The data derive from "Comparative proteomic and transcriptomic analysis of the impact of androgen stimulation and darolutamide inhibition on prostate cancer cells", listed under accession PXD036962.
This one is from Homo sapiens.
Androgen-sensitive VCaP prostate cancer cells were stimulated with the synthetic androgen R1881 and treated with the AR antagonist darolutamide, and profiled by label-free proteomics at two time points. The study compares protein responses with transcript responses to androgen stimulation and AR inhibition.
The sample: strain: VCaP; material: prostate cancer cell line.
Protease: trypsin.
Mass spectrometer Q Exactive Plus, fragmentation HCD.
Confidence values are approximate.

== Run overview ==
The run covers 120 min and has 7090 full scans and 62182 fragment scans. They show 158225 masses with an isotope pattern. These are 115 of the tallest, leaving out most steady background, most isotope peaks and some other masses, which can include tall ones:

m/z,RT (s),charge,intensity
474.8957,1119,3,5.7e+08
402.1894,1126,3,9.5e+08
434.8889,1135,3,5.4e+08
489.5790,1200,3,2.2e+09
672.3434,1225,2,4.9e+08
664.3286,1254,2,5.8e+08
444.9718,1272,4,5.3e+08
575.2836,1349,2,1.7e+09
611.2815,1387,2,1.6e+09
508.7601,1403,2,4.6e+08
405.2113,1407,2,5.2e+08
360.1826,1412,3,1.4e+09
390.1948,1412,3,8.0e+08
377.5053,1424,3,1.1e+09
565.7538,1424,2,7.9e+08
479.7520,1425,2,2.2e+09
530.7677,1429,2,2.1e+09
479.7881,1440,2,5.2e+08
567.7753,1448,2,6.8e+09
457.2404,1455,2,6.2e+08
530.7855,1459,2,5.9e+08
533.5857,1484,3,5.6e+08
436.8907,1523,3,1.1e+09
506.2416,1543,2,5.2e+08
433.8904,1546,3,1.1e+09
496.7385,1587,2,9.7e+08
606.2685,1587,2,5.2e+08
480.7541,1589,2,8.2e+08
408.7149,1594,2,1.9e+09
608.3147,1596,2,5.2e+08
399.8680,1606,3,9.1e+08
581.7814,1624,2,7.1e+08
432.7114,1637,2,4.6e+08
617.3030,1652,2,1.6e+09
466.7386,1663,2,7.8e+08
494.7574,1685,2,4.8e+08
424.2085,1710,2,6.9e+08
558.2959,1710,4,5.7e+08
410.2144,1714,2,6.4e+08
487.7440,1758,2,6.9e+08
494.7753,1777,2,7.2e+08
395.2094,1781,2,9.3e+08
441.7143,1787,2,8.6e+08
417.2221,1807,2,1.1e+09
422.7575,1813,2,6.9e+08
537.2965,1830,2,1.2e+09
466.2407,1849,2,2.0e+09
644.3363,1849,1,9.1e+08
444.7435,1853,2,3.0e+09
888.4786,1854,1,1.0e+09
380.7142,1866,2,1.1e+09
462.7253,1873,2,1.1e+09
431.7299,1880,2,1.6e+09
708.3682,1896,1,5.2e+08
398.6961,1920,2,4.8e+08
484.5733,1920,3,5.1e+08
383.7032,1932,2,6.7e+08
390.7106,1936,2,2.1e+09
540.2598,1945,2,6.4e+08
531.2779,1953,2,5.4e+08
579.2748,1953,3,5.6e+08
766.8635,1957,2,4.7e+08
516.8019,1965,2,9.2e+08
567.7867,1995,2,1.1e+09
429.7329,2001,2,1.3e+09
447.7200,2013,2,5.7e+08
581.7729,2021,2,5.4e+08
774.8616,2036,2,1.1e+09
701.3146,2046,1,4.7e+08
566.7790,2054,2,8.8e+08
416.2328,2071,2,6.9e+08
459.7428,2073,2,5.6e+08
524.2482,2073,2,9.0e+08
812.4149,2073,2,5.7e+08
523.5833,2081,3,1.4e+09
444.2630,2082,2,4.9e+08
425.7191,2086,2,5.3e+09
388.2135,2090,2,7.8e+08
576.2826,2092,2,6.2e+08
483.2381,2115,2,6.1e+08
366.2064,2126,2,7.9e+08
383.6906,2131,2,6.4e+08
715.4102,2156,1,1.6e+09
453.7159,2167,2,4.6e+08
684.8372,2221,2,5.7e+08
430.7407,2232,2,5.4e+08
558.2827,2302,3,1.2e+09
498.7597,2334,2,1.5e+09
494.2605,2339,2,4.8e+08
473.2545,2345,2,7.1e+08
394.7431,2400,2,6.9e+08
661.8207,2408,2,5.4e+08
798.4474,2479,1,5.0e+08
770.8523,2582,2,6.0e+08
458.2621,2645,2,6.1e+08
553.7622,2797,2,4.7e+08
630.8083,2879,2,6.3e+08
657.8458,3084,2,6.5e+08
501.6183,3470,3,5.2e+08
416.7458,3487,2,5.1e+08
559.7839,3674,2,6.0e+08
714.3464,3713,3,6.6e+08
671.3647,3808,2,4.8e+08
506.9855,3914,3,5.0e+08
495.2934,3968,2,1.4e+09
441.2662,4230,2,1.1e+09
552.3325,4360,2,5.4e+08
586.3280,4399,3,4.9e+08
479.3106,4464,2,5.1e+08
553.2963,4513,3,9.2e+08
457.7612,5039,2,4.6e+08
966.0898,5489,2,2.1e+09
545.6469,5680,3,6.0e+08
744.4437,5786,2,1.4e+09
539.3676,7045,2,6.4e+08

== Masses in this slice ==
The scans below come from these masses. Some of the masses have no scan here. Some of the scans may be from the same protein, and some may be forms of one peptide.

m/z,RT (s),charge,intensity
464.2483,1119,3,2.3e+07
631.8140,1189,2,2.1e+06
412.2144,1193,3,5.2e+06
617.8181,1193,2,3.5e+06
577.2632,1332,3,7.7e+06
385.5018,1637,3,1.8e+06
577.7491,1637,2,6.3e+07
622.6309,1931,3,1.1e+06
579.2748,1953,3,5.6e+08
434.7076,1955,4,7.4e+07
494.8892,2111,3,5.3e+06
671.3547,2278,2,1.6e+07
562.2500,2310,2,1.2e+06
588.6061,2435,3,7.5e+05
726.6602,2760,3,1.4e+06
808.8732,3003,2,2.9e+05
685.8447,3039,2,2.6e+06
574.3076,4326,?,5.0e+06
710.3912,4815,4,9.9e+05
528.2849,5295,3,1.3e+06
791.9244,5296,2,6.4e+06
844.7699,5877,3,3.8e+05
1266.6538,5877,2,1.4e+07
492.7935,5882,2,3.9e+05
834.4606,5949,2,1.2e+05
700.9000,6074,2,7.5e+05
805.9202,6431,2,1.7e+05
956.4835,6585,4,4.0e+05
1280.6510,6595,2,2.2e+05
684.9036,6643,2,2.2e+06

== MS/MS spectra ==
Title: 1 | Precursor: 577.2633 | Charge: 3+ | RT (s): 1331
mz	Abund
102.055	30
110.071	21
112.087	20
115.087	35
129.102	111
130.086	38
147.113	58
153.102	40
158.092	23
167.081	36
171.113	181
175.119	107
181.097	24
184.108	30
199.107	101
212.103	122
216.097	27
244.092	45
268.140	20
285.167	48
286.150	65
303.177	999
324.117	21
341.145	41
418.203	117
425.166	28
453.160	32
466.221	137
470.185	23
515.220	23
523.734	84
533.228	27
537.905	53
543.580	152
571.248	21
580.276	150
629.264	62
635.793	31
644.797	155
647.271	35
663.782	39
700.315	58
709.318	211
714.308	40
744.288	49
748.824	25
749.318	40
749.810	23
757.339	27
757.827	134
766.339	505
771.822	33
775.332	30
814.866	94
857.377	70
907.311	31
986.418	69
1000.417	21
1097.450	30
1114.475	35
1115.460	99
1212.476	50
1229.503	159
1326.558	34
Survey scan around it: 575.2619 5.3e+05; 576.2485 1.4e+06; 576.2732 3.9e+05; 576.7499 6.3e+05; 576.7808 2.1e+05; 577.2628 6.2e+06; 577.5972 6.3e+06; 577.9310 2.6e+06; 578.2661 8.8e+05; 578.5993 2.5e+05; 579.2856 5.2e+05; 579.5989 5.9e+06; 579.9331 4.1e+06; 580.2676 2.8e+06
Possible sequences:
#1 TPNEEIDRQNDDQR, probability 99%
Protein: Dedicator of cytokinesis protein 7 (DOCK7, Q96N67)
Peak labels:
y2: 303.177
y12++: 766.339
y11++: 709.318
a2: 171.113
y10++: 644.797
y13+++: 543.580
y9++: 580.276
y7++: 466.221
y12-NH3++: 757.827
internal-PN: 212.103
y3: 418.203
y1: 175.119
b2: 199.107
y13++: 814.866
y8++: 523.734
y2-NH3: 286.150
y5-H2O: 629.264
y11-H2O++: 700.315
y2-H2O: 285.167
internal-NE: 244.092
internal-PNE: 341.145
b12++: 714.308
y5: 647.271
y10-H2O++: 635.793
Imm-E: 102.055
y6: 775.332
internal-PN-CO: 184.108
b4-NH3: 425.166
y12-H2O++: 757.339
y4: 533.228
internal-NE-CO: 216.097
b2-H2O: 181.097
y1-NH3: 158.092
y4-H2O: 515.220
internal-PNEE: 470.185
Imm-R-NH3: 112.087

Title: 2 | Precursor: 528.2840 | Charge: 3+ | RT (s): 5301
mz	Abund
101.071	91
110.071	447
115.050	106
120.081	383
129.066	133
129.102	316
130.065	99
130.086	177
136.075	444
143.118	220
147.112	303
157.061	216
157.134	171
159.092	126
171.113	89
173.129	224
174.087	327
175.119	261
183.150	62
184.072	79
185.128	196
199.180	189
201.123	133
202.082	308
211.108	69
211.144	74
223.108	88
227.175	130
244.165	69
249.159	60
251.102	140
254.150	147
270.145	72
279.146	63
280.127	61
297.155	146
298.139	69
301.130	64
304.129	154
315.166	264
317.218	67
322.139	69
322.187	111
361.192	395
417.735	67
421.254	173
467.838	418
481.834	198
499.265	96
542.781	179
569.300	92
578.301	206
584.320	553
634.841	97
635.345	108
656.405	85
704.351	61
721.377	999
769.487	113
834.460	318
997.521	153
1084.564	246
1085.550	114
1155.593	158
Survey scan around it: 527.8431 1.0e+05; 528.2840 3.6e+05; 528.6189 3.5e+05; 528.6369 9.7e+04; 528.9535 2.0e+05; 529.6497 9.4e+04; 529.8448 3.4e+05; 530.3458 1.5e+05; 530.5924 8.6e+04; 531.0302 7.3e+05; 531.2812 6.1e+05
Possible sequences:
#1 NSLLASYIHYVFR, probability 99%
Protein: Dedicator of cytokinesis protein 7 (DOCK7, Q96N67)
Peak labels:
y5: 721.377
y4: 584.320
Imm-H: 110.071
Imm-Y: 136.075
y5++: 361.192
Imm-F: 120.081
a2: 174.087
y6: 834.460
b2: 202.082
b3: 315.166
y1: 175.119
y8: 1084.564
internal-SL-CO: 173.129
y9++: 578.301
internal-LA: 185.128
internal-LL-CO: 199.180
y8++: 542.781
y3: 421.254
internal-LA-CO: 157.134
y9: 1155.593
internal-ASY-H2O: 304.129
y7: 997.521
b3-H2O: 297.155
internal-SY: 251.102
internal-SL: 201.123
internal-LL: 227.175
y2: 322.187
y10++ 13C: 635.345
y10++: 634.841
y7++: 499.265
internal-SY-CO: 223.108
b2-H2O: 184.072
b3-NH3: 298.139
internal-ASY: 322.139
y6++: 417.735
internal-HY: 301.130
y5-NH3: 704.351

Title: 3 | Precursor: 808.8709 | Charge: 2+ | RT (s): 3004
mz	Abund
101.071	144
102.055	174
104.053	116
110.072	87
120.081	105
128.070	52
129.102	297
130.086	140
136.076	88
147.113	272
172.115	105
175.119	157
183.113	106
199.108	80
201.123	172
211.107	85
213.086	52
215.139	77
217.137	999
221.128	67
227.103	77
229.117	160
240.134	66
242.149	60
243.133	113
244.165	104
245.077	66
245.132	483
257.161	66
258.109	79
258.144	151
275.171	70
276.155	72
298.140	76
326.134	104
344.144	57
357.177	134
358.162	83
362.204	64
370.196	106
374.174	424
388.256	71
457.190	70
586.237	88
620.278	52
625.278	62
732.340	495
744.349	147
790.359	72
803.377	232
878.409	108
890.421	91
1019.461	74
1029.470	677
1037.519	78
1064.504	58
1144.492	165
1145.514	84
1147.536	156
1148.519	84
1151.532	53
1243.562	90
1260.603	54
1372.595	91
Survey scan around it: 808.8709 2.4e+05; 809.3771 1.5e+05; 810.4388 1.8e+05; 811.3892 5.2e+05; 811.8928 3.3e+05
Possible sequences:
#1 MIEVDPEAPTEEEK, probability 99%
Protein: Inositol-trisphosphate 3-kinase B (ITPKB, P27987)
Peak labels:
a2: 217.137
y9: 1029.470
y6: 732.340
b2: 245.132
b3: 374.174
y1-H2O: 129.102
y1: 147.113
y7: 803.377
Imm-E: 102.055
internal-EV-CO: 201.123
y10: 1144.492
internal-EV: 229.117
y2-H2O: 258.144
y1-NH3: 130.086
Imm-M: 104.053
internal-IE: 243.133
internal-EVD-H2O: 326.134
y11: 1243.562
internal-PTEEE: 586.237
internal-EV-H2O: 211.107
internal-PT: 199.108
internal-PE: 227.103
internal-IE-CO: 215.139
internal-PEA: 298.140
y2: 276.155
internal-PTEE: 457.190
internal-PEAPTE: 625.278
internal-EVD: 344.144
internal-DP: 213.086

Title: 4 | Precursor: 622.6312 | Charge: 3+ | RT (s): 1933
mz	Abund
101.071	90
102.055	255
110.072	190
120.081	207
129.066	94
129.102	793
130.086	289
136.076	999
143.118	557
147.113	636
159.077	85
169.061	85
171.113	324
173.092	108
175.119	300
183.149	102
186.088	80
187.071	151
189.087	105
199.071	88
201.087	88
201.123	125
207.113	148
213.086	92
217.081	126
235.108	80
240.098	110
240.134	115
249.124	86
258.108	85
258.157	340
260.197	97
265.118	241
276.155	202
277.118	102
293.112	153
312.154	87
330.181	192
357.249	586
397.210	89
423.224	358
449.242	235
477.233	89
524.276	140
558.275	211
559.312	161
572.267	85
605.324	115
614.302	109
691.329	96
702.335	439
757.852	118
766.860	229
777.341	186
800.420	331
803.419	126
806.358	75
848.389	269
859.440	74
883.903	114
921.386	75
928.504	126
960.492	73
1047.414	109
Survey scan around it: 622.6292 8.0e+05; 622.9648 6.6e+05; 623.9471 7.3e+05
Possible sequences:
#1 VAYEGSDSEKGEGAEPLK, probability 99%
Protein: Endonuclease III-like protein 1 (NTHL1, P78549)
Peak labels:
Imm-Y: 136.076
y1-H2O: 129.102
y1: 147.113
y3: 357.249
a2: 143.118
y14++: 702.335
y8: 800.420
b2: 171.113
y1-NH3: 130.086
y16++: 848.389
Imm-E: 102.055
internal-YE-CO: 265.118
y15++: 766.860
internal-YE: 293.112
internal-EG: 187.071
internal-AY-CO: 207.113
internal-SE: 217.081
y9: 928.504
y15-H2O++: 757.852
y17++: 883.903
internal-EGA-H2O: 240.098
internal-AE-CO: 173.092
internal-SE-CO: 189.087
y2: 260.197
internal-GA: 129.066
internal-GA-CO: 101.071
internal-SE-H2O: 199.071
internal-AE: 201.087
internal-EGA: 258.108
internal-EG-CO: 159.077
internal-EG-H2O: 169.061
internal-AY: 235.108

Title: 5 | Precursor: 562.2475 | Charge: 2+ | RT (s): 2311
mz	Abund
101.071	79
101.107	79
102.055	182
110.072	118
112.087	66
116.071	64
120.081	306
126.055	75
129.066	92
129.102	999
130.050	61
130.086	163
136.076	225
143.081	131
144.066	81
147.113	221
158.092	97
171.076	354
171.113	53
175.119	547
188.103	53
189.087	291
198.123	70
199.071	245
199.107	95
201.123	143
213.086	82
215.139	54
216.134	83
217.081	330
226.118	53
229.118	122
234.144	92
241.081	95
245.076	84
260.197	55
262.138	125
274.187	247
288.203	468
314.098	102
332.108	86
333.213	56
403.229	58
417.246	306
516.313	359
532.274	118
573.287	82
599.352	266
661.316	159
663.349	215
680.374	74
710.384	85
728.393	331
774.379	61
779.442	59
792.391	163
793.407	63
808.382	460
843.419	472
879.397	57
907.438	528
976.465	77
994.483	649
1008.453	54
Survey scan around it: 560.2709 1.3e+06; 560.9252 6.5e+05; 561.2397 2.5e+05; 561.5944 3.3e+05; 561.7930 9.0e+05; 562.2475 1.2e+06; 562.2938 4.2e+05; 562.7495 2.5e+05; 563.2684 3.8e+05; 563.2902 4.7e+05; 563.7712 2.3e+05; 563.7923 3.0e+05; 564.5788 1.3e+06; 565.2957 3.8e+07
Possible sequences:
#1 N[+0.9840]TDEM[+15.9949]VELR, probability 99%
Protein: Heterogeneous nuclear ribonucleoprotein K (HNRNPK, P61978)
Peak labels:
y1: 175.119
y7-CH4SO: 843.419
y2: 288.203
y4: 516.313
y6-CH4SO: 728.393
b2: 217.081
y3: 417.246
a2: 189.087
y5-CH4SO: 599.352
b2-H2O: 199.071
y5: 663.349
Imm-E: 102.055
y6: 792.391
b3-H2O: 314.098
y1-NH3: 158.092
b3: 332.108
Imm-R-NH3: 112.087
y6-H2O: 774.379

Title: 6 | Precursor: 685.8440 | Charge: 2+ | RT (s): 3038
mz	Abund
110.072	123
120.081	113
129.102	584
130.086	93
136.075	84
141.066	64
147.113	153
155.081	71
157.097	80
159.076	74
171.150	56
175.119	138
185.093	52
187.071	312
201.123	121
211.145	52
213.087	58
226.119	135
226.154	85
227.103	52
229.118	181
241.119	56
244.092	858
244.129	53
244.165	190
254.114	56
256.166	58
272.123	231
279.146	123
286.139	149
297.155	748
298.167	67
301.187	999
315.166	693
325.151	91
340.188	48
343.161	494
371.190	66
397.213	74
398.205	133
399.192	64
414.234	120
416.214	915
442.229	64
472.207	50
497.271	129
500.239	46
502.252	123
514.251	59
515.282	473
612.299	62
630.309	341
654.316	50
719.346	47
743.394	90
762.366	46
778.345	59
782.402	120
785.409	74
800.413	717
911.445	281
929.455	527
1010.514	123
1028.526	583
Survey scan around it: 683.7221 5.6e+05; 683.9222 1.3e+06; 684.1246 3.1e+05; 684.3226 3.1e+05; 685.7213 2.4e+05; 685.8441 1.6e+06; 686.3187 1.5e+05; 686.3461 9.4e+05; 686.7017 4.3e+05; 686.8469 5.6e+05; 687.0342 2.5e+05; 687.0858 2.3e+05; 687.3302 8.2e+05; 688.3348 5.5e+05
Possible sequences:
#1 ADGVVEGIDVN[+0.9840]GPK, probability 99%
Protein: UBX domain-containing protein 7 (UBXN7, O94888)
Peak labels:
y3: 301.187
y4: 416.214
b3: 244.092
y8: 800.413
a4: 315.166
y1-H2O: 129.102
y10: 1028.526
y9: 929.455
b4: 343.161
y5: 515.282
y6: 630.309
b2: 187.071
y9-H2O: 911.445
internal-DGV: 272.123
y2: 244.165
internal-VE: 229.118
y1: 147.113
internal-VEG: 286.139
y4-H2O: 398.205
y10-H2O: 1010.514
internal-VE-CO: 201.123
a5: 414.234
y8-H2O: 782.402
y1-NH3: 130.086
b4-H2O: 325.151
y7: 743.394
y2-H2O: 226.154
internal-GV: 157.097
a2: 159.076
internal-GP: 155.081
internal-DGVV: 371.190
b5: 442.229
y4-NH3: 399.192
y6-H2O: 612.299
internal-GVV: 256.166

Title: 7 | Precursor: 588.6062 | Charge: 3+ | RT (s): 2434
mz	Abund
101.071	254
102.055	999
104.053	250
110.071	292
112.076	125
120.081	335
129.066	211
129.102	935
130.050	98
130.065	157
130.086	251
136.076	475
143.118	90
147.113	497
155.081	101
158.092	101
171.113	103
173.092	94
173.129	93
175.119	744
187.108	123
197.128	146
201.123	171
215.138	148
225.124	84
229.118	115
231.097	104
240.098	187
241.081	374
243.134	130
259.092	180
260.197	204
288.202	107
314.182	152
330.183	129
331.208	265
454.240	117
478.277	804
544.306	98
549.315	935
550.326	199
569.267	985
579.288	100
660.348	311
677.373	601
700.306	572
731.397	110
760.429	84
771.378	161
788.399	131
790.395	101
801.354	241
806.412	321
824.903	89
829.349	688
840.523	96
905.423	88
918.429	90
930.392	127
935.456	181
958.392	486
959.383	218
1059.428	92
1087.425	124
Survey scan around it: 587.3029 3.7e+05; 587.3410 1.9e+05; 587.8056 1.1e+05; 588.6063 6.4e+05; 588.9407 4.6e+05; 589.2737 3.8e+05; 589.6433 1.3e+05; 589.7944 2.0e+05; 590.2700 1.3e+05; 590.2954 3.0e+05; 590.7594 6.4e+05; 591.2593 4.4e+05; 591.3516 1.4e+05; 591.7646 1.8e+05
Possible sequences:
#1 RPAEDMEEEQAFK[+27.9949]R, probability 90%
Protein: Heterogeneous nuclear ribonucleoprotein K (HNRNPK, P61978)
Peak labels:
Imm-E: 102.055
b5: 569.267
y4: 549.315
y3: 478.277
y1: 175.119
b7: 829.349
y5: 677.373
b6: 700.306
b8: 958.392
internal-EE-H2O: 241.081
Imm-F: 120.081
y6: 806.412
y5-NH3: 660.348
y2: 331.208
Imm-Q: 101.071
Imm-M: 104.053
a7: 801.354
y7: 935.456
internal-EE: 259.092
y2-NH3: 314.182
y6-H2O: 788.399
a8: 930.392
b9: 1087.425
b4: 454.240
internal-EE-CO: 231.097
y1-NH3: 158.092
y7-NH3: 918.429

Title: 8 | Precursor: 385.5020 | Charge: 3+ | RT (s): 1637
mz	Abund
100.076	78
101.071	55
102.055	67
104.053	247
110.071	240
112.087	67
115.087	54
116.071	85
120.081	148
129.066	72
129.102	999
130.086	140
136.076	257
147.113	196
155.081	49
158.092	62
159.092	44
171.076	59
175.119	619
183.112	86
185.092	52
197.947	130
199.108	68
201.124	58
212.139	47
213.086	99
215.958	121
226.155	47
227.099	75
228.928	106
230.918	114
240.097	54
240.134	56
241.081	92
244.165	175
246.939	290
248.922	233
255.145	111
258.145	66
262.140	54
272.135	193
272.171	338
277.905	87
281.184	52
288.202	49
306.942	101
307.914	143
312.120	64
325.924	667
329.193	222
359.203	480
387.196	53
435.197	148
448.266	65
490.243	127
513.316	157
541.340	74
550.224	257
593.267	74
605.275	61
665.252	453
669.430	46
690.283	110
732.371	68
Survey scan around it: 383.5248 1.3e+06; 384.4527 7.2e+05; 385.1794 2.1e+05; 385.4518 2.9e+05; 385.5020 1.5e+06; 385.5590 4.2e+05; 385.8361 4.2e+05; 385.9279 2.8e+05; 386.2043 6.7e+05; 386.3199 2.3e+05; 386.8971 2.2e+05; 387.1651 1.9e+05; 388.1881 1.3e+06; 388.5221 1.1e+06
Possible sequences:
#1 RDYDDMSPR, probability 99%
Protein: Heterogeneous nuclear ribonucleoprotein K (HNRNPK, P61978)
Peak labels:
y1: 175.119
y3: 359.203
b5: 665.252
y2: 272.171
b4: 550.224
Imm-Y: 136.076
Imm-M: 104.053
b2: 272.135
b3: 435.197
y4: 490.243
y2-NH3: 255.145
Imm-R-NH3: 112.087
y1-NH3: 158.092
y5: 605.275

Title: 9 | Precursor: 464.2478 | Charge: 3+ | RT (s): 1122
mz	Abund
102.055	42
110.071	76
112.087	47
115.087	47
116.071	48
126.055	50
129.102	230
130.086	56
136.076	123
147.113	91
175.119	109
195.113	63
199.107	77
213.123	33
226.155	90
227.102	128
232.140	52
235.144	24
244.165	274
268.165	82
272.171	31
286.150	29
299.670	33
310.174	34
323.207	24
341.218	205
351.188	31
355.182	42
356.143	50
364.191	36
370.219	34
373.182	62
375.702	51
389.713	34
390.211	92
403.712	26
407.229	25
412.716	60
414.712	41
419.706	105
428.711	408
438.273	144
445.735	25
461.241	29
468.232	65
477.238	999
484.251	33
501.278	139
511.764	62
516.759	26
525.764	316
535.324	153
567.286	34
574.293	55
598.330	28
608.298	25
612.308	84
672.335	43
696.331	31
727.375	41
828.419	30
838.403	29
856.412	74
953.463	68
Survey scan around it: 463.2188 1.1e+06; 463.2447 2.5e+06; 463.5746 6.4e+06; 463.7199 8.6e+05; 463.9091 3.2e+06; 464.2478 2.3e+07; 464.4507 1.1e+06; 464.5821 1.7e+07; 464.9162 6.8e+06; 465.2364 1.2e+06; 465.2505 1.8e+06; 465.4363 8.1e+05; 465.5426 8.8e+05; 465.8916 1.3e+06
Possible sequences:
#1 RESKPEEPPPPK, probability 99%
Protein: Menin (MEN1, O00255)
Peak labels:
b8++: 477.238
b7++: 428.711
b9++: 525.764
y2: 244.165
y1-H2O: 129.102
y3: 341.218
y5: 535.324
y4: 438.273
b4: 501.278
internal-PE: 227.102
b7-H2O++: 419.706
y1: 147.113
y2-H2O: 226.155
y5++: 268.165
internal-PE-CO: 199.107
b7: 856.412
b8: 953.463
b8-H2O++: 468.232
internal-PP: 195.113
b3: 373.182
y1-NH3: 130.086
b10++: 574.293
internal-PEE: 356.143
Imm-R-NH3: 112.087
Imm-E: 102.055
b6-H2O++: 355.182
b6: 727.375
b6++: 364.191
b4-NH3: 484.251
b5++: 299.670
a7: 828.419
b7-H2O: 838.403
b2: 286.150
b5: 598.330
b9-H2O++: 516.759
y8++: 445.735
y3-H2O: 323.207

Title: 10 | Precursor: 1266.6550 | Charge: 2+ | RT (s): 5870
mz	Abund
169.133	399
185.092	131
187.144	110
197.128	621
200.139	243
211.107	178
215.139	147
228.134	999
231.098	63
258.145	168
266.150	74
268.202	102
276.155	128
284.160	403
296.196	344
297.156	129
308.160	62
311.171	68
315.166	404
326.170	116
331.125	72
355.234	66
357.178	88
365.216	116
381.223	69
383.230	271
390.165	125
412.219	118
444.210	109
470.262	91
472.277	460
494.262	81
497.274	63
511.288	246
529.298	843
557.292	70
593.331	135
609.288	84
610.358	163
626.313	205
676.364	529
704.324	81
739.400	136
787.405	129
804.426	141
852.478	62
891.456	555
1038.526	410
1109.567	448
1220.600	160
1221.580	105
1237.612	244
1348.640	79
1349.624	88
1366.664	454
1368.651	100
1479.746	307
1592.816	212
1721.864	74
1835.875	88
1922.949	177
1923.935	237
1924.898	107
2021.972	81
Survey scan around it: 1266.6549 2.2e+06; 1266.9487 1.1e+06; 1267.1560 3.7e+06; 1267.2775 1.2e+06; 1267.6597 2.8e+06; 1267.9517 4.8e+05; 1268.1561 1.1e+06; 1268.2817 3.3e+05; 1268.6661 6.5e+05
Possible sequences:
#1 NLSPVVSNELLEQAFSQFGPVEK, probability 99%
Protein: Paraspeckle component 1 (PSPC1, Q8WXF1)
Peak labels:
b2: 228.134
y5: 529.298
internal-PV: 197.128
y8: 891.456
y6: 676.364
y4: 472.277
y12: 1366.664
y10: 1109.567
y9: 1038.526
b3: 315.166
internal-SPV: 284.160
internal-PV-CO: 169.133
internal-PVV: 296.196
y13: 1479.746
internal-SPVV: 383.230
b5: 511.288
y11: 1237.612
a2: 200.139
internal-PVVSNE: 626.313
b2-NH3: 211.107
y17: 1922.949
y2-H2O: 258.145
b6: 610.358
y11-NH3: 1220.600
y7: 804.426
b6-NH3: 593.331
internal-SP: 185.092
y7-NH3: 787.405
b3-H2O: 297.156
y2: 276.155
b4: 412.219
internal-PVE: 326.170
internal-SNEL: 444.210
internal-NELL: 470.262
internal-NEL: 357.178
b5-NH3: 494.262
internal-SPV-H2O: 266.150
y15: 1721.864
internal-SNE: 331.125
internal-PVVSN: 497.274
internal-PVE-H2O: 308.160

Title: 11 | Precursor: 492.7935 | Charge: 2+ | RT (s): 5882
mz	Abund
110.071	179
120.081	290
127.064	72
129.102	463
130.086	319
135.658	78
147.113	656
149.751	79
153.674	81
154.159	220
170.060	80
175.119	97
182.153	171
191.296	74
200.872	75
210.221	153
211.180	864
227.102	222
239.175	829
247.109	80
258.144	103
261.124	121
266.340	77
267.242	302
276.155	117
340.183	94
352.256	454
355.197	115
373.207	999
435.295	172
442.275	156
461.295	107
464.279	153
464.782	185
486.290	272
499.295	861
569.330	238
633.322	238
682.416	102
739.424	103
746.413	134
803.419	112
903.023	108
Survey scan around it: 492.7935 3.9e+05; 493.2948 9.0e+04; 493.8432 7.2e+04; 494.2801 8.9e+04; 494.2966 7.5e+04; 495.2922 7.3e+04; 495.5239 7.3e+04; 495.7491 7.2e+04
Possible sequences:
#1 NKQKLPEK, probability 60%
#2 something unlisted, probability 40%
Protein: Ankyrin repeat domain-containing protein 11 (ANKRD11, Q6UB99), if the peptide is right
Peak labels:
y3: 373.207
b4: 499.295
y1: 147.113
y1-H2O: 129.102
y1-NH3: 130.086
y4: 486.290
y2: 276.155
y3-H2O: 355.197
y2-H2O: 258.144

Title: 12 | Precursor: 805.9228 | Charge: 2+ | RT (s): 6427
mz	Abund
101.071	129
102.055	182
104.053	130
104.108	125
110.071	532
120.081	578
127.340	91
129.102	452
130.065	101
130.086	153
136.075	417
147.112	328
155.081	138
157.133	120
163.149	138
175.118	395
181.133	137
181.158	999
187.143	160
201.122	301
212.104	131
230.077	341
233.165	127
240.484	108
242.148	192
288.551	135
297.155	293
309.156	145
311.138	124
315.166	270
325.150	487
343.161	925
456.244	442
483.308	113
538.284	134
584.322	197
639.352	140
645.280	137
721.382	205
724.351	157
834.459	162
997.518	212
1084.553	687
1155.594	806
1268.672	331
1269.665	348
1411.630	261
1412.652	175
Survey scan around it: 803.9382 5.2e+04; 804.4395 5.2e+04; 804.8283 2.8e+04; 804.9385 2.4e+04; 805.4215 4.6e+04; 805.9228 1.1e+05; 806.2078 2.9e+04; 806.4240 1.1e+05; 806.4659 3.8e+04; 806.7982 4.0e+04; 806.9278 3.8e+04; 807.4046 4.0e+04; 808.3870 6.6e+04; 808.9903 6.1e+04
Relative to scan 2, the neutral mass is about 28.00 Da heavier. Recurring here: that scan's y1, y4, y5, y6, y7, y8 and y9. Moved by the same mass: that scan's b2 to 230.077, b3 to 343.161.
Possible sequences:
#1 [+27.9949]-NSLLASYIHYVFR, probability 85%
#2 something unlisted, probability 15%
Protein: Dedicator of cytokinesis protein 7 (DOCK7, Q96N67)
Peak labels:
b3: 343.161
y9: 1155.594
y8: 1084.553
Imm-F: 120.081
Imm-H: 110.071
b3-H2O: 325.150
b4: 456.244
Imm-Y: 136.075
y1: 175.118
y10 13C: 1269.665
b2: 230.077
y10: 1268.672
internal-SL: 201.122
a3: 315.166
y7: 997.518
y5: 721.382
y4: 584.322
y6: 834.459

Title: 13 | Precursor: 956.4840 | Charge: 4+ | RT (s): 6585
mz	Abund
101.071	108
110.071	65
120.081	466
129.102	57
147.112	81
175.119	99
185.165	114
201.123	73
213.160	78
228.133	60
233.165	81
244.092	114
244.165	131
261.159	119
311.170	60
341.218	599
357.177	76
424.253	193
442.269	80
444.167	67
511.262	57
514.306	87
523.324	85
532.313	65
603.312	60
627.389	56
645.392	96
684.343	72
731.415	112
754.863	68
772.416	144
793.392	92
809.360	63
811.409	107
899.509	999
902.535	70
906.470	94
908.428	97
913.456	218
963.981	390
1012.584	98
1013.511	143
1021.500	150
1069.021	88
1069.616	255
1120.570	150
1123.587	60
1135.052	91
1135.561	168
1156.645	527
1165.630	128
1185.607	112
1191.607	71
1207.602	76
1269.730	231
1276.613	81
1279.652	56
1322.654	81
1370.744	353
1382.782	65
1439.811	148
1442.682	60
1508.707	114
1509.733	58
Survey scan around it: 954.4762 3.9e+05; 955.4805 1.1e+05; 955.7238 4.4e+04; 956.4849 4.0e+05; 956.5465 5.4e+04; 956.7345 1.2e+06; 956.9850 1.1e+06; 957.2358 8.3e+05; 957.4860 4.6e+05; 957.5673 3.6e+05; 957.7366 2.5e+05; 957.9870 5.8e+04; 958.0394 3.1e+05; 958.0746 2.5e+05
Possible sequences:
#1 LVEWHQLDVSSFLDQVTGFLGEHGQLDGLSSSPPK, probability 99%
Protein: UBX domain-containing protein 7 (UBXN7, O94888)
Peak labels:
y3: 341.218
Imm-F: 120.081
y19++: 963.981
y18++: 913.456
y22++ 13C: 1135.561
b9: 1120.570
b8: 1021.500
y8: 772.416
y20++: 1013.511
y2: 244.165
internal-FL: 261.159
y15: 1508.707
internal-DQ: 244.092
a2: 185.165
y12: 1185.607
Imm-Q: 101.071
y16++: 811.409
b7: 906.470
b6: 793.392
y22++: 1135.052
y21-NH3++: 1069.021
b11-H2O: 1276.613
internal-FL-CO: 233.165
y1: 147.112
y13: 1322.654
b2: 213.160
b10: 1207.602
internal-QLD: 357.177
internal-VT: 201.123
y23++: 1191.607
y15++: 754.863
Imm-H: 110.071
internal-QV: 228.133
y1-H2O: 129.102
b8++: 511.262

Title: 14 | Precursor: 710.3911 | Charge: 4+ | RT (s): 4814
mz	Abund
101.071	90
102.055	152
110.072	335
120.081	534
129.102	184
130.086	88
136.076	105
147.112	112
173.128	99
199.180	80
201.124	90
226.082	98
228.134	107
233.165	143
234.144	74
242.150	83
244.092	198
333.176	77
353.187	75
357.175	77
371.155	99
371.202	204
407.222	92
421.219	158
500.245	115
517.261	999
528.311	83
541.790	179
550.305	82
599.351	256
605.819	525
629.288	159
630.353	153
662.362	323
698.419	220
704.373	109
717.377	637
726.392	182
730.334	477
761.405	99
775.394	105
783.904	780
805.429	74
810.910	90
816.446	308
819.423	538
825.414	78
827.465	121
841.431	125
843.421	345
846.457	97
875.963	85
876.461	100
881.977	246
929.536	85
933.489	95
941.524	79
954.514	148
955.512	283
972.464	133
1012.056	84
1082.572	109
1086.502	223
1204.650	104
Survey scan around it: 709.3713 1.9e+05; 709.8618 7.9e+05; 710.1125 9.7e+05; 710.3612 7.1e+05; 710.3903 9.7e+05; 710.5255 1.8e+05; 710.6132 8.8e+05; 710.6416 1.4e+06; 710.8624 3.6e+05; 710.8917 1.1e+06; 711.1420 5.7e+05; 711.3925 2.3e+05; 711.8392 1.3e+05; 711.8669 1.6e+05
Possible sequences:
#1 KTQVAAVETGGITQHIGAFLVSLPSGEK, probability 99%
Protein: Translation initiation factor IF-2, mitochondrial (MTIF2, P46199)
Peak labels:
y5: 517.261
y7: 717.377
Imm-F: 120.081
Imm-H: 110.072
y8: 816.446
b19++: 955.512
b6: 599.351
b18++: 881.977
b7: 698.419
y1-H2O: 129.102
y6: 630.353
Imm-E: 102.055
b8: 827.465
y1: 147.112
internal-QV: 228.134
y12: 1204.650
b15++: 761.405
internal-SL-CO: 173.128
internal-PSGE: 371.155
b17++: 846.457
Imm-Q: 101.071
internal-SL: 201.124
y1-NH3: 130.086
y9: 929.536
b20++: 1012.056
b5: 528.311
internal-VAA: 242.150
y3: 333.176

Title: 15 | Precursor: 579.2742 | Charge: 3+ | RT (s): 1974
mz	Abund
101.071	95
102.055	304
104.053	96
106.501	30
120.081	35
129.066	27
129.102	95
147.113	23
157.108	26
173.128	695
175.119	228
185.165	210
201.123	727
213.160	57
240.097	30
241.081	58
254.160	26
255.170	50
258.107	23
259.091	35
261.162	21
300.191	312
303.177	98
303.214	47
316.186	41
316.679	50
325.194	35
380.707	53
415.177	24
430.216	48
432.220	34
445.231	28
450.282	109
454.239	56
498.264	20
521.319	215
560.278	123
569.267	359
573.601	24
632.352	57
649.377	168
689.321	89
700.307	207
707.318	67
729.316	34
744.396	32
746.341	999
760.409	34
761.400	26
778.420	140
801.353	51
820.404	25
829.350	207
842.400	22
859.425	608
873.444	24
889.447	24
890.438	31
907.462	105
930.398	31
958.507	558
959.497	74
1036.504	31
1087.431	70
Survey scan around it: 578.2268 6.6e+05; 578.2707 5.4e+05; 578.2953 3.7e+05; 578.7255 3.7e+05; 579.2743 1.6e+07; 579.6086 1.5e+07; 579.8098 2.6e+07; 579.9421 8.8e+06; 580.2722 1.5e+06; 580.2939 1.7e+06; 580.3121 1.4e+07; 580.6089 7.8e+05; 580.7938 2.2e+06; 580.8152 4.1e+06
Against scan 7, the neutral mass is about 28.00 Da lighter. Recurring here: that scan's b4, b5, b6, b7, b9 and y1. Moved by the same mass: scan 7's y2 to 303.214, y3 to 450.282, y4 to 521.319, y5 to 649.377, y6 to 778.420.
Possible sequences:
#1 RPAEDMEEEQAFKR, probability 99%
Protein: Heterogeneous nuclear ribonucleoprotein K (HNRNPK, P61978)
Peak labels:
b5: 569.267
Imm-E: 102.055
y1: 175.119
y4: 521.319
b6: 700.307
b7: 829.350
y5: 649.377
y6: 778.420
y3: 450.282
y7: 907.462
Imm-M: 104.053
Imm-Q: 101.071
b9: 1087.431
y5-NH3: 632.352
b4: 454.239
y6-H2O++: 380.707
a7: 801.353
y5-NH3++: 316.679
y2: 303.214
b3: 325.194
Imm-F: 120.081
y6-H2O: 760.409
y8: 1036.504
y7-NH3: 890.438
y7-H2O++: 445.231
b2: 254.160
y6-NH3: 761.400
y1-H2O: 157.108
precursor-NH3+++: 573.601
b7++: 415.177
y7-H2O: 889.447
y4++: 261.162
Likely interfering peptide: TVVIGEQEQR (2+, m/z 579.81): b2 201.123, b3 300.191, y2 303.177, y3 432.220, y4 560.278, y5 689.321, y6 746.341, y7 859.425

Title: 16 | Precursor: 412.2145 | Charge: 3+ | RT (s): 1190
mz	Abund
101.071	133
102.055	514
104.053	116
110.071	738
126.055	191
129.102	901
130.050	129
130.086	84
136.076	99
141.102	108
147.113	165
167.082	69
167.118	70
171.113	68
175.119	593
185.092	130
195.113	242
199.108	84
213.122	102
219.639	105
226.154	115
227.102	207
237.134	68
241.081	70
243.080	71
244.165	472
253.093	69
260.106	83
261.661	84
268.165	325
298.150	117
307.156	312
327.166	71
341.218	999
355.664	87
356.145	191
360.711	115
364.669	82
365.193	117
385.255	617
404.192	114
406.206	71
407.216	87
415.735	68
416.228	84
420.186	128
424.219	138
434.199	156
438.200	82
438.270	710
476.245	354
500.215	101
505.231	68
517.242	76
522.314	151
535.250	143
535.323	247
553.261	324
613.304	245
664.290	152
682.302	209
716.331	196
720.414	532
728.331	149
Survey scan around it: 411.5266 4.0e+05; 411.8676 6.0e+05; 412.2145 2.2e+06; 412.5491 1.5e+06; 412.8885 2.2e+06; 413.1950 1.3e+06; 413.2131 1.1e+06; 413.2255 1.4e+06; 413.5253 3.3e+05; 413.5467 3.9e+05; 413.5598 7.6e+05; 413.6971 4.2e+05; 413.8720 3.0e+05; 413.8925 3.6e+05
Against scan 9, this peptide measures about 156.10 Da lighter. Recurring here: that scan's y1, y2, y3, y4, y5 and y5++.
Possible sequences:
#1 ESKPEEPPPPK, probability 99%
Protein: Menin (MEN1, O00255)
Peak labels:
y3: 341.218
y1-H2O: 129.102
y4: 438.270
a1: 102.055
y2: 244.165
y5++: 268.165
b5-H2O: 553.261
y5: 535.323
b6-H2O: 682.302
internal-PEE: 356.145
y1: 147.113
b4-H2O: 424.219
y2-H2O: 226.154
y4++: 219.639
y1-NH3: 130.086
b3-H2O: 327.166
y3++: 171.113

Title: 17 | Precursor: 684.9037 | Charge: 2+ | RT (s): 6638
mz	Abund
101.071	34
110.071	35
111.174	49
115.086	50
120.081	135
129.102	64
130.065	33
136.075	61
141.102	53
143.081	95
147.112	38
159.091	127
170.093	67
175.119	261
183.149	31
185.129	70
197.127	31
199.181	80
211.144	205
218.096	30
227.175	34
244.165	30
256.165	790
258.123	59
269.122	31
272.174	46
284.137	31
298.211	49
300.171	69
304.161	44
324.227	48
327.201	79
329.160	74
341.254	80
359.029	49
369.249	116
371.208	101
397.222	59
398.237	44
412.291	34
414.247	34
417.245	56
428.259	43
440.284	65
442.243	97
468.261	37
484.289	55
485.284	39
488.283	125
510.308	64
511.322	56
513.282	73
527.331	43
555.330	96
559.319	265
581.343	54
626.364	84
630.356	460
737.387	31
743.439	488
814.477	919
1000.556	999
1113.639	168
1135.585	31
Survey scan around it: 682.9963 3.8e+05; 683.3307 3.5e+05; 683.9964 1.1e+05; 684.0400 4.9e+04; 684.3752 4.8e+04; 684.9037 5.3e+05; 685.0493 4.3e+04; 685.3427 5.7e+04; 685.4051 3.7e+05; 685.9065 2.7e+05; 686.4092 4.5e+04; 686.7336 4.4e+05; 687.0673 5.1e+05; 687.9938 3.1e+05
Possible sequences:
#1 AALLWALAAALER, probability 99%
Protein: Aldehyde dehydrogenase family 16 member A1 (ALDH16A1, Q8IZ83)
Peak labels:
y9: 1000.556
y8: 814.477
b3: 256.165
y7: 743.439
y6: 630.356
y5: 559.319
y1: 175.119
y10: 1113.639
Imm-W: 159.091
y4: 488.283
b4: 369.249
internal-LWA: 371.208
internal-WALA: 442.243
b5: 555.330
b2: 143.081
b6: 626.364
internal-LL-CO: 199.181
a4: 341.254
internal-ALAA: 327.201
internal-AL: 185.129
internal-LW: 300.171
internal-WA: 258.123
y3: 417.245
internal-ALLW: 484.289
a2: 115.086
internal-ALL: 298.211
internal-LW-CO: 272.174
y2: 304.161
a5: 527.331
internal-LL: 227.175

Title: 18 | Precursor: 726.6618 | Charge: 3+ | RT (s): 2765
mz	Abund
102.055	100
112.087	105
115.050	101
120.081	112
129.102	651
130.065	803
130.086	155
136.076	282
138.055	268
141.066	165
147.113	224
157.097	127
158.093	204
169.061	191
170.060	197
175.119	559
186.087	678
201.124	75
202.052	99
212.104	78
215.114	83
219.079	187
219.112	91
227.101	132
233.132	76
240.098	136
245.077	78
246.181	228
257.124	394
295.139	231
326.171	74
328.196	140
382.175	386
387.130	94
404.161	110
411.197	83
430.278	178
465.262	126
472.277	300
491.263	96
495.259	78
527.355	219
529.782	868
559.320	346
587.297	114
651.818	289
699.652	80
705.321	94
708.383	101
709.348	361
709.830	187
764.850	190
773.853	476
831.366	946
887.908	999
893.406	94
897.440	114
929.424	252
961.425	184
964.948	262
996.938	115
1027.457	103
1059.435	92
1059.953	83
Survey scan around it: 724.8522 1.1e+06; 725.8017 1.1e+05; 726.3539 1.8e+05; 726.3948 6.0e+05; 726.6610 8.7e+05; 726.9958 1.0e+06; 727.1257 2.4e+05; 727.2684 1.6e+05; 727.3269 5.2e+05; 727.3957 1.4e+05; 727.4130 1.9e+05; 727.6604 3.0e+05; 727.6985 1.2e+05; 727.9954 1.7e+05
Possible sequences:
#1 ANAM[+15.9949]LDEDEDERVDEAALR, probability 99%
Protein: Ubiquitin-associated domain-containing protein 1 (UBAC1, Q9BSL1)
Peak labels:
y15++: 887.908
y14++: 831.366
y9++: 529.782
b2: 186.087
y1: 175.119
y13++: 773.853
b3: 257.124
y5: 559.320
y11++: 651.818
y17-CH4SO++: 964.948
y16-CH4SO++: 929.424
a2: 158.093
b2-NH3: 169.061
y13-H2O++: 764.850
internal-AM[+15.9949]: 219.079
y16++: 961.425
y4: 430.278
b3-NH3: 240.098
y8++: 465.262
y17++: 996.938
y10++: 587.297
b4: 404.161
Imm-R-NH3: 112.087
Imm-E: 102.055
b4-NH3: 387.130
precursor-CH4SO+++: 705.321
internal-DE: 245.077

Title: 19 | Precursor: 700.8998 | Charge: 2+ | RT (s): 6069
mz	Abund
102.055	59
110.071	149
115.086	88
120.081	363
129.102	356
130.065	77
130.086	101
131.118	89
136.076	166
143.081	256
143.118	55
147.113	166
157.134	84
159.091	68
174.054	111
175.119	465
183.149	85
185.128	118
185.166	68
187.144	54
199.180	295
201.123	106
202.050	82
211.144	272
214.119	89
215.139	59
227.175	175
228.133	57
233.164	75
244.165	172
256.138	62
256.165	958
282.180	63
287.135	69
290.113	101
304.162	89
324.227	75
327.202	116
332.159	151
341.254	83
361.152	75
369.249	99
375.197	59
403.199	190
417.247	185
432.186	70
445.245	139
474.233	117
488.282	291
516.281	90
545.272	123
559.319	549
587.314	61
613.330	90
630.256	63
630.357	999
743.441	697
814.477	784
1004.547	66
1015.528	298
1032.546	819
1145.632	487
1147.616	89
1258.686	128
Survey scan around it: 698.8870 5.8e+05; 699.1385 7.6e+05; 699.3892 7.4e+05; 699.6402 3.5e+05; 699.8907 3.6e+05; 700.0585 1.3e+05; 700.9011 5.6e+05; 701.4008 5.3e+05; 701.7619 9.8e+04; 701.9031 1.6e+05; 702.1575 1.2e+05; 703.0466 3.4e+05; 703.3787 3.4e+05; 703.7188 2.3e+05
Compared with scan 17, the neutral mass is about 31.99 Da heavier. Shared peaks include scan 17's y1, y2, y3, y4, y5, y6, y7 and y8. Moved by the same mass: that scan's b5 to 587.314, y9 to 1032.546, y10 to 1145.632.
Possible sequences:
#1 AALLW[+31.9898]ALAAALER, probability 90%
Protein: Aldehyde dehydrogenase family 16 member A1 (ALDH16A1, Q8IZ83)
Peak labels:
y6: 630.357
b3: 256.165
y9: 1032.546
y8: 814.477
y7: 743.441
y5: 559.319
y10: 1145.632
y1: 175.119
y9-NH3: 1015.528
internal-LL-CO: 199.180
y4: 488.282
b2: 143.081
internal-LW[+31.9898]A: 403.199
y3: 417.247
internal-LL: 227.175
internal-LW[+31.9898]: 332.159
internal-LLW[+31.9898]: 445.245
internal-AL: 185.128
internal-W[+31.9898]ALA: 474.233
internal-ALAA: 327.202
internal-W[+31.9898]A: 290.113
b4: 369.249
y6-NH3: 613.330
internal-ALLW[+31.9898]: 516.281
internal-AAA: 214.119
y2: 304.162
a2: 115.086
internal-AL-CO: 157.134
a4: 341.254
y2-NH3: 287.135
Imm-W: 159.091
b5: 587.314
Imm-E: 102.055

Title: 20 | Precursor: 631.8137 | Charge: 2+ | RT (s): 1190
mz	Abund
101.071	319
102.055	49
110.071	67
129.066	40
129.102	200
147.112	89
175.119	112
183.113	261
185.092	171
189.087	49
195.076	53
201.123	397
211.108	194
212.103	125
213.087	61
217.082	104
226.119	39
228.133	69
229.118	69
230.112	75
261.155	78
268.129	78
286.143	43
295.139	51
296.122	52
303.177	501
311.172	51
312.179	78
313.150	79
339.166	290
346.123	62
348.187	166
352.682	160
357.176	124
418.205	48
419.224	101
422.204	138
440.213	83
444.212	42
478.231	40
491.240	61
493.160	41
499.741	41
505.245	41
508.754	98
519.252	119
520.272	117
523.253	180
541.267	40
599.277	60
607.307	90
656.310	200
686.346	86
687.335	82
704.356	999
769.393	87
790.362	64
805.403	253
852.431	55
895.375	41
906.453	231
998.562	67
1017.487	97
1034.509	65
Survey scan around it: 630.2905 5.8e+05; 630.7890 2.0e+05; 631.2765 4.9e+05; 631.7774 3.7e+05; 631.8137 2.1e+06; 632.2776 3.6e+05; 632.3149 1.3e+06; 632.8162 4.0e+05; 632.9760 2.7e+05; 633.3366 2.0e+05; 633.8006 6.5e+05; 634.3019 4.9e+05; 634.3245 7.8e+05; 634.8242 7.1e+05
Possible sequences:
#1 EVQTTPSTASNK, probability 99%
Protein: Lysophosphatidylcholine acyltransferase 2 (LPCAT2, Q7L5N7)
Peak labels:
y7: 704.356
a2: 201.123
Imm-Q: 101.071
b3-H2O: 339.166
y8: 805.403
y9: 906.453
y1-H2O: 129.102
b2-H2O: 211.108
internal-PS: 185.092
y3: 348.187
y7++: 352.682
internal-QT-H2O: 212.103
b3: 357.176
y5: 520.272
y4: 419.224
y10-H2O++: 508.754
y10-NH3: 1017.487
y6: 607.307
y1: 147.112
y7-H2O: 686.346
b4-H2O: 440.213
y7-NH3: 687.335
y2: 261.155
internal-QT: 230.112
internal-VQ: 228.133
b2: 229.118
y10: 1034.509
a1: 102.055
internal-ST: 189.087
Likely interfering peptide: TDEM[+15.9949]LHTDQR (2+, m/z 631.28): y1 175.119, b2 217.082, y2 303.177, b3 346.123, y3 418.205, b4 493.160, y4 519.252, y5 656.310, y6 769.393

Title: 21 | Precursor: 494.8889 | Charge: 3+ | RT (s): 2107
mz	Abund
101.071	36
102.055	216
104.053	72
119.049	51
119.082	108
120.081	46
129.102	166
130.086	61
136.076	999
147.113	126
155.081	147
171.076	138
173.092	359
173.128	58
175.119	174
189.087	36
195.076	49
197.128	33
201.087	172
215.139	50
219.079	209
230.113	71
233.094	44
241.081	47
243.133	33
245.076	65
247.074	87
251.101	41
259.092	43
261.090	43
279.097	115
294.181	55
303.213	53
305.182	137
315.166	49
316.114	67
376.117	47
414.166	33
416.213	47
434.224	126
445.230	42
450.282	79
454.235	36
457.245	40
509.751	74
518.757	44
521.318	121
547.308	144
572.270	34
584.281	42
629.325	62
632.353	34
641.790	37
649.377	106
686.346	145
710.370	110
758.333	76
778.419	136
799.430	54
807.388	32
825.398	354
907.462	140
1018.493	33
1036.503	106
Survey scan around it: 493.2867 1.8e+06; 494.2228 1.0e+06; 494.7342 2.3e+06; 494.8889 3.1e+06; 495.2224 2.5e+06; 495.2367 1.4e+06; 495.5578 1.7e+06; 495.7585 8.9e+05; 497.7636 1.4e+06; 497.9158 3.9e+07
Relative to scan 15, this peptide measures about 253.16 Da lighter. The peaks in common include that scan's y1, y2, y3, y4, y5, y6, y7 and y8. Shifted by that mass: scan 15's b4 to 201.087 (b2 here), b5 to 316.114 (b3 here).
Possible sequences:
#1 AEDMEEEQAFKR, probability 99%
Protein: Heterogeneous nuclear ribonucleoprotein K (HNRNPK, P61978)
Peak labels:
a2: 173.092
Imm-E: 102.055
y1: 175.119
b2: 201.087
y7: 907.462
y6: 778.419
y4: 521.318
y8: 1036.503
y5: 649.377
y3: 450.282
y8-H2O++: 509.751
Imm-M: 104.053
b3: 316.114
y2: 303.213
internal-EDM: 376.117
Imm-F: 120.081
y8++: 518.757
y9++: 584.281
y7-H2O++: 445.230
y10++: 641.790
y7++: 454.235
Imm-Q: 101.071
y5-NH3: 632.353
y8-H2O: 1018.493

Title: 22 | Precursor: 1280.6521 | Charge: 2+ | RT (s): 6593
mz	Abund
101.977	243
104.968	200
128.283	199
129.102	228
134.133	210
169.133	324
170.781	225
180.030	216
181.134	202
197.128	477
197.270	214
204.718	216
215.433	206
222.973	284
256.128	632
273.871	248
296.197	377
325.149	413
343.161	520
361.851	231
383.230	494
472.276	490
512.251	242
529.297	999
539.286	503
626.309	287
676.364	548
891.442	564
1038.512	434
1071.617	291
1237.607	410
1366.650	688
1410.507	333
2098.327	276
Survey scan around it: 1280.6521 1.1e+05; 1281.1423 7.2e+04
Possible sequences:
#1 [+27.9949]-NLSPVVSNELLEQAFSQFGPVEK, probability 40%
#2 something unlisted, probability 60%
Protein: Paraspeckle component 1 (PSPC1, Q8WXF1), if the peptide is right
Peak labels:
y5: 529.297
y12: 1366.650
b2: 256.128
y8: 891.442
y6: 676.364
b3: 343.161
b5: 539.286
internal-SPVV: 383.230
y4: 472.276
internal-PV: 197.128
y9: 1038.512
b3-H2O: 325.149
y11: 1237.607
internal-PVV: 296.197
internal-PV-CO: 169.133
internal-PVVSNE: 626.309
y1-H2O: 129.102

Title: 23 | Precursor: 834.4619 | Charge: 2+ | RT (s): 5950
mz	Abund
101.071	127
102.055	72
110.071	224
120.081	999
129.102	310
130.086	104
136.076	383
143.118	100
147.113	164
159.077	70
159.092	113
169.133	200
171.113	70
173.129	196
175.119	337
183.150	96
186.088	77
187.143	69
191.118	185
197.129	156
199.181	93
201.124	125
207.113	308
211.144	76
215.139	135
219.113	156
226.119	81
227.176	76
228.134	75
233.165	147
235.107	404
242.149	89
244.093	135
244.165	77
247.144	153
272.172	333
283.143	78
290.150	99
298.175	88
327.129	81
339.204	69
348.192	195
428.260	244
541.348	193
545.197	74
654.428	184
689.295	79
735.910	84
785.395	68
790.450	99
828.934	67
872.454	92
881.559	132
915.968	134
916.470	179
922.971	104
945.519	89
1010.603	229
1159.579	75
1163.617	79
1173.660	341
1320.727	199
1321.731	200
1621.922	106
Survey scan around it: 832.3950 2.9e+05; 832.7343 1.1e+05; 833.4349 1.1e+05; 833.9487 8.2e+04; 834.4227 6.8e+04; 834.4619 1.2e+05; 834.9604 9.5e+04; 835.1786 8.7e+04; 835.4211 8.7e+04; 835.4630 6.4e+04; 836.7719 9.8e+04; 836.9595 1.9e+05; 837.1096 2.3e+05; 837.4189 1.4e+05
Possible sequences:
#1 SFIFYENLLLGVPR, probability 99%
Protein: Polycystin-2 (PKD2, Q13563)
Peak labels:
Imm-F: 120.081
b2: 235.107
Imm-Y: 136.076
y10: 1173.660
y1: 175.119
y2: 272.172
a2: 207.113
y4: 428.260
y9: 1010.603
y11 13C: 1321.731
internal-VP-CO: 169.133
y11: 1320.727
b3: 348.192
y5: 541.348
y6: 654.428
internal-VP: 197.129
internal-EN: 244.093
y8: 881.559
internal-LG-CO: 143.118
internal-LL-CO: 199.181
internal-LL: 227.176
internal-NL: 228.134
Imm-E: 102.055
internal-LG: 171.113

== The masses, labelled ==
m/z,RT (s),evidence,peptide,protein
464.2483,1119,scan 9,RESKPEEPPPPK,MEN1
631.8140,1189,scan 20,EVQTTPSTASNK,LPCAT2
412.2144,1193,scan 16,ESKPEEPPPPK,MEN1
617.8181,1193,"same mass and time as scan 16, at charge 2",ESKPEEPPPPK,MEN1
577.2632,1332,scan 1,TPNEEIDRQNDDQR,DOCK7
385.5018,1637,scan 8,RDYDDMSPR,HNRNPK
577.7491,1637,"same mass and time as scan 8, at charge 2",RDYDDMSPR,HNRNPK
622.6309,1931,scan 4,VAYEGSDSEKGEGAEPLK,NTHL1
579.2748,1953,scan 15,RPAEDMEEEQAFKR,HNRNPK
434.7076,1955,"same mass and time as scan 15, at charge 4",RPAEDMEEEQAFKR,HNRNPK
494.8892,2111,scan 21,AEDMEEEQAFKR,HNRNPK
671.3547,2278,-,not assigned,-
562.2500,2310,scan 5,N[+0.9840]TDEM[+15.9949]VELR,HNRNPK
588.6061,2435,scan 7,RPAEDMEEEQAFK[+27.9949]R,HNRNPK
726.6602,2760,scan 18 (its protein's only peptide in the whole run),ANAM[+15.9949]LDEDEDERVDEAALR,UBAC1 (rests on one peptide)
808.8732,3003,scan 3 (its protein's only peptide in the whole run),MIEVDPEAPTEEEK,ITPKB (rests on one peptide)
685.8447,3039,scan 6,ADGVVEGIDVN[+0.9840]GPK,UBXN7
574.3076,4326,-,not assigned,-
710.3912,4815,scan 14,KTQVAAVETGGITQHIGAFLVSLPSGEK,MTIF2
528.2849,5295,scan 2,NSLLASYIHYVFR,DOCK7
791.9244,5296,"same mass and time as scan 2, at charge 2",NSLLASYIHYVFR,DOCK7
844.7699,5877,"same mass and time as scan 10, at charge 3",NLSPVVSNELLEQAFSQFGPVEK,PSPC1
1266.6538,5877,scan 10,NLSPVVSNELLEQAFSQFGPVEK,PSPC1
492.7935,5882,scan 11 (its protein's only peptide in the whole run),NKQKLPEK (uncertain),"ANKRD11, if the peptide is right (rests on one peptide)"
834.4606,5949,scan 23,SFIFYENLLLGVPR,PKD2
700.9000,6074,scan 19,AALLW[+31.9898]ALAAALER,ALDH16A1
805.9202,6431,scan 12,[+27.9949]-NSLLASYIHYVFR,DOCK7
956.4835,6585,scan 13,LVEWHQLDVSSFLDQVTGFLGEHGQLDGLSSSPPK,UBXN7
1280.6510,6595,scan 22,[+27.9949]-NLSPVVSNELLEQAFSQFGPVEK (only a guess),"PSPC1, if the peptide is right"
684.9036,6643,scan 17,AALLWALAAALER,ALDH16A1

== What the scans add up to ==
- Scans 1, 2 and 12: 2 peptides of Dedicator of cytokinesis protein 7 (DOCK7, Q96N67). These scans cover residues 214-227 and 842-854 of its 2140 residues.
- Scans 5, 7, 8, 15 and 21: 4 peptides of Heterogeneous nuclear ribonucleoprotein K (HNRNPK, P61978). These scans cover residues 22-35, 38-46 and 278-286 of its 463 residues.
- Scans 6 and 13: 2 peptides of UBX domain-containing protein 7 (UBXN7, O94888). These scans cover residues 239-273 and 399-412 of its 489 residues.
- Scans 9 and 16: 2 peptides of Menin (MEN1, O00255). These scans cover residues 485-496 of its 610 residues.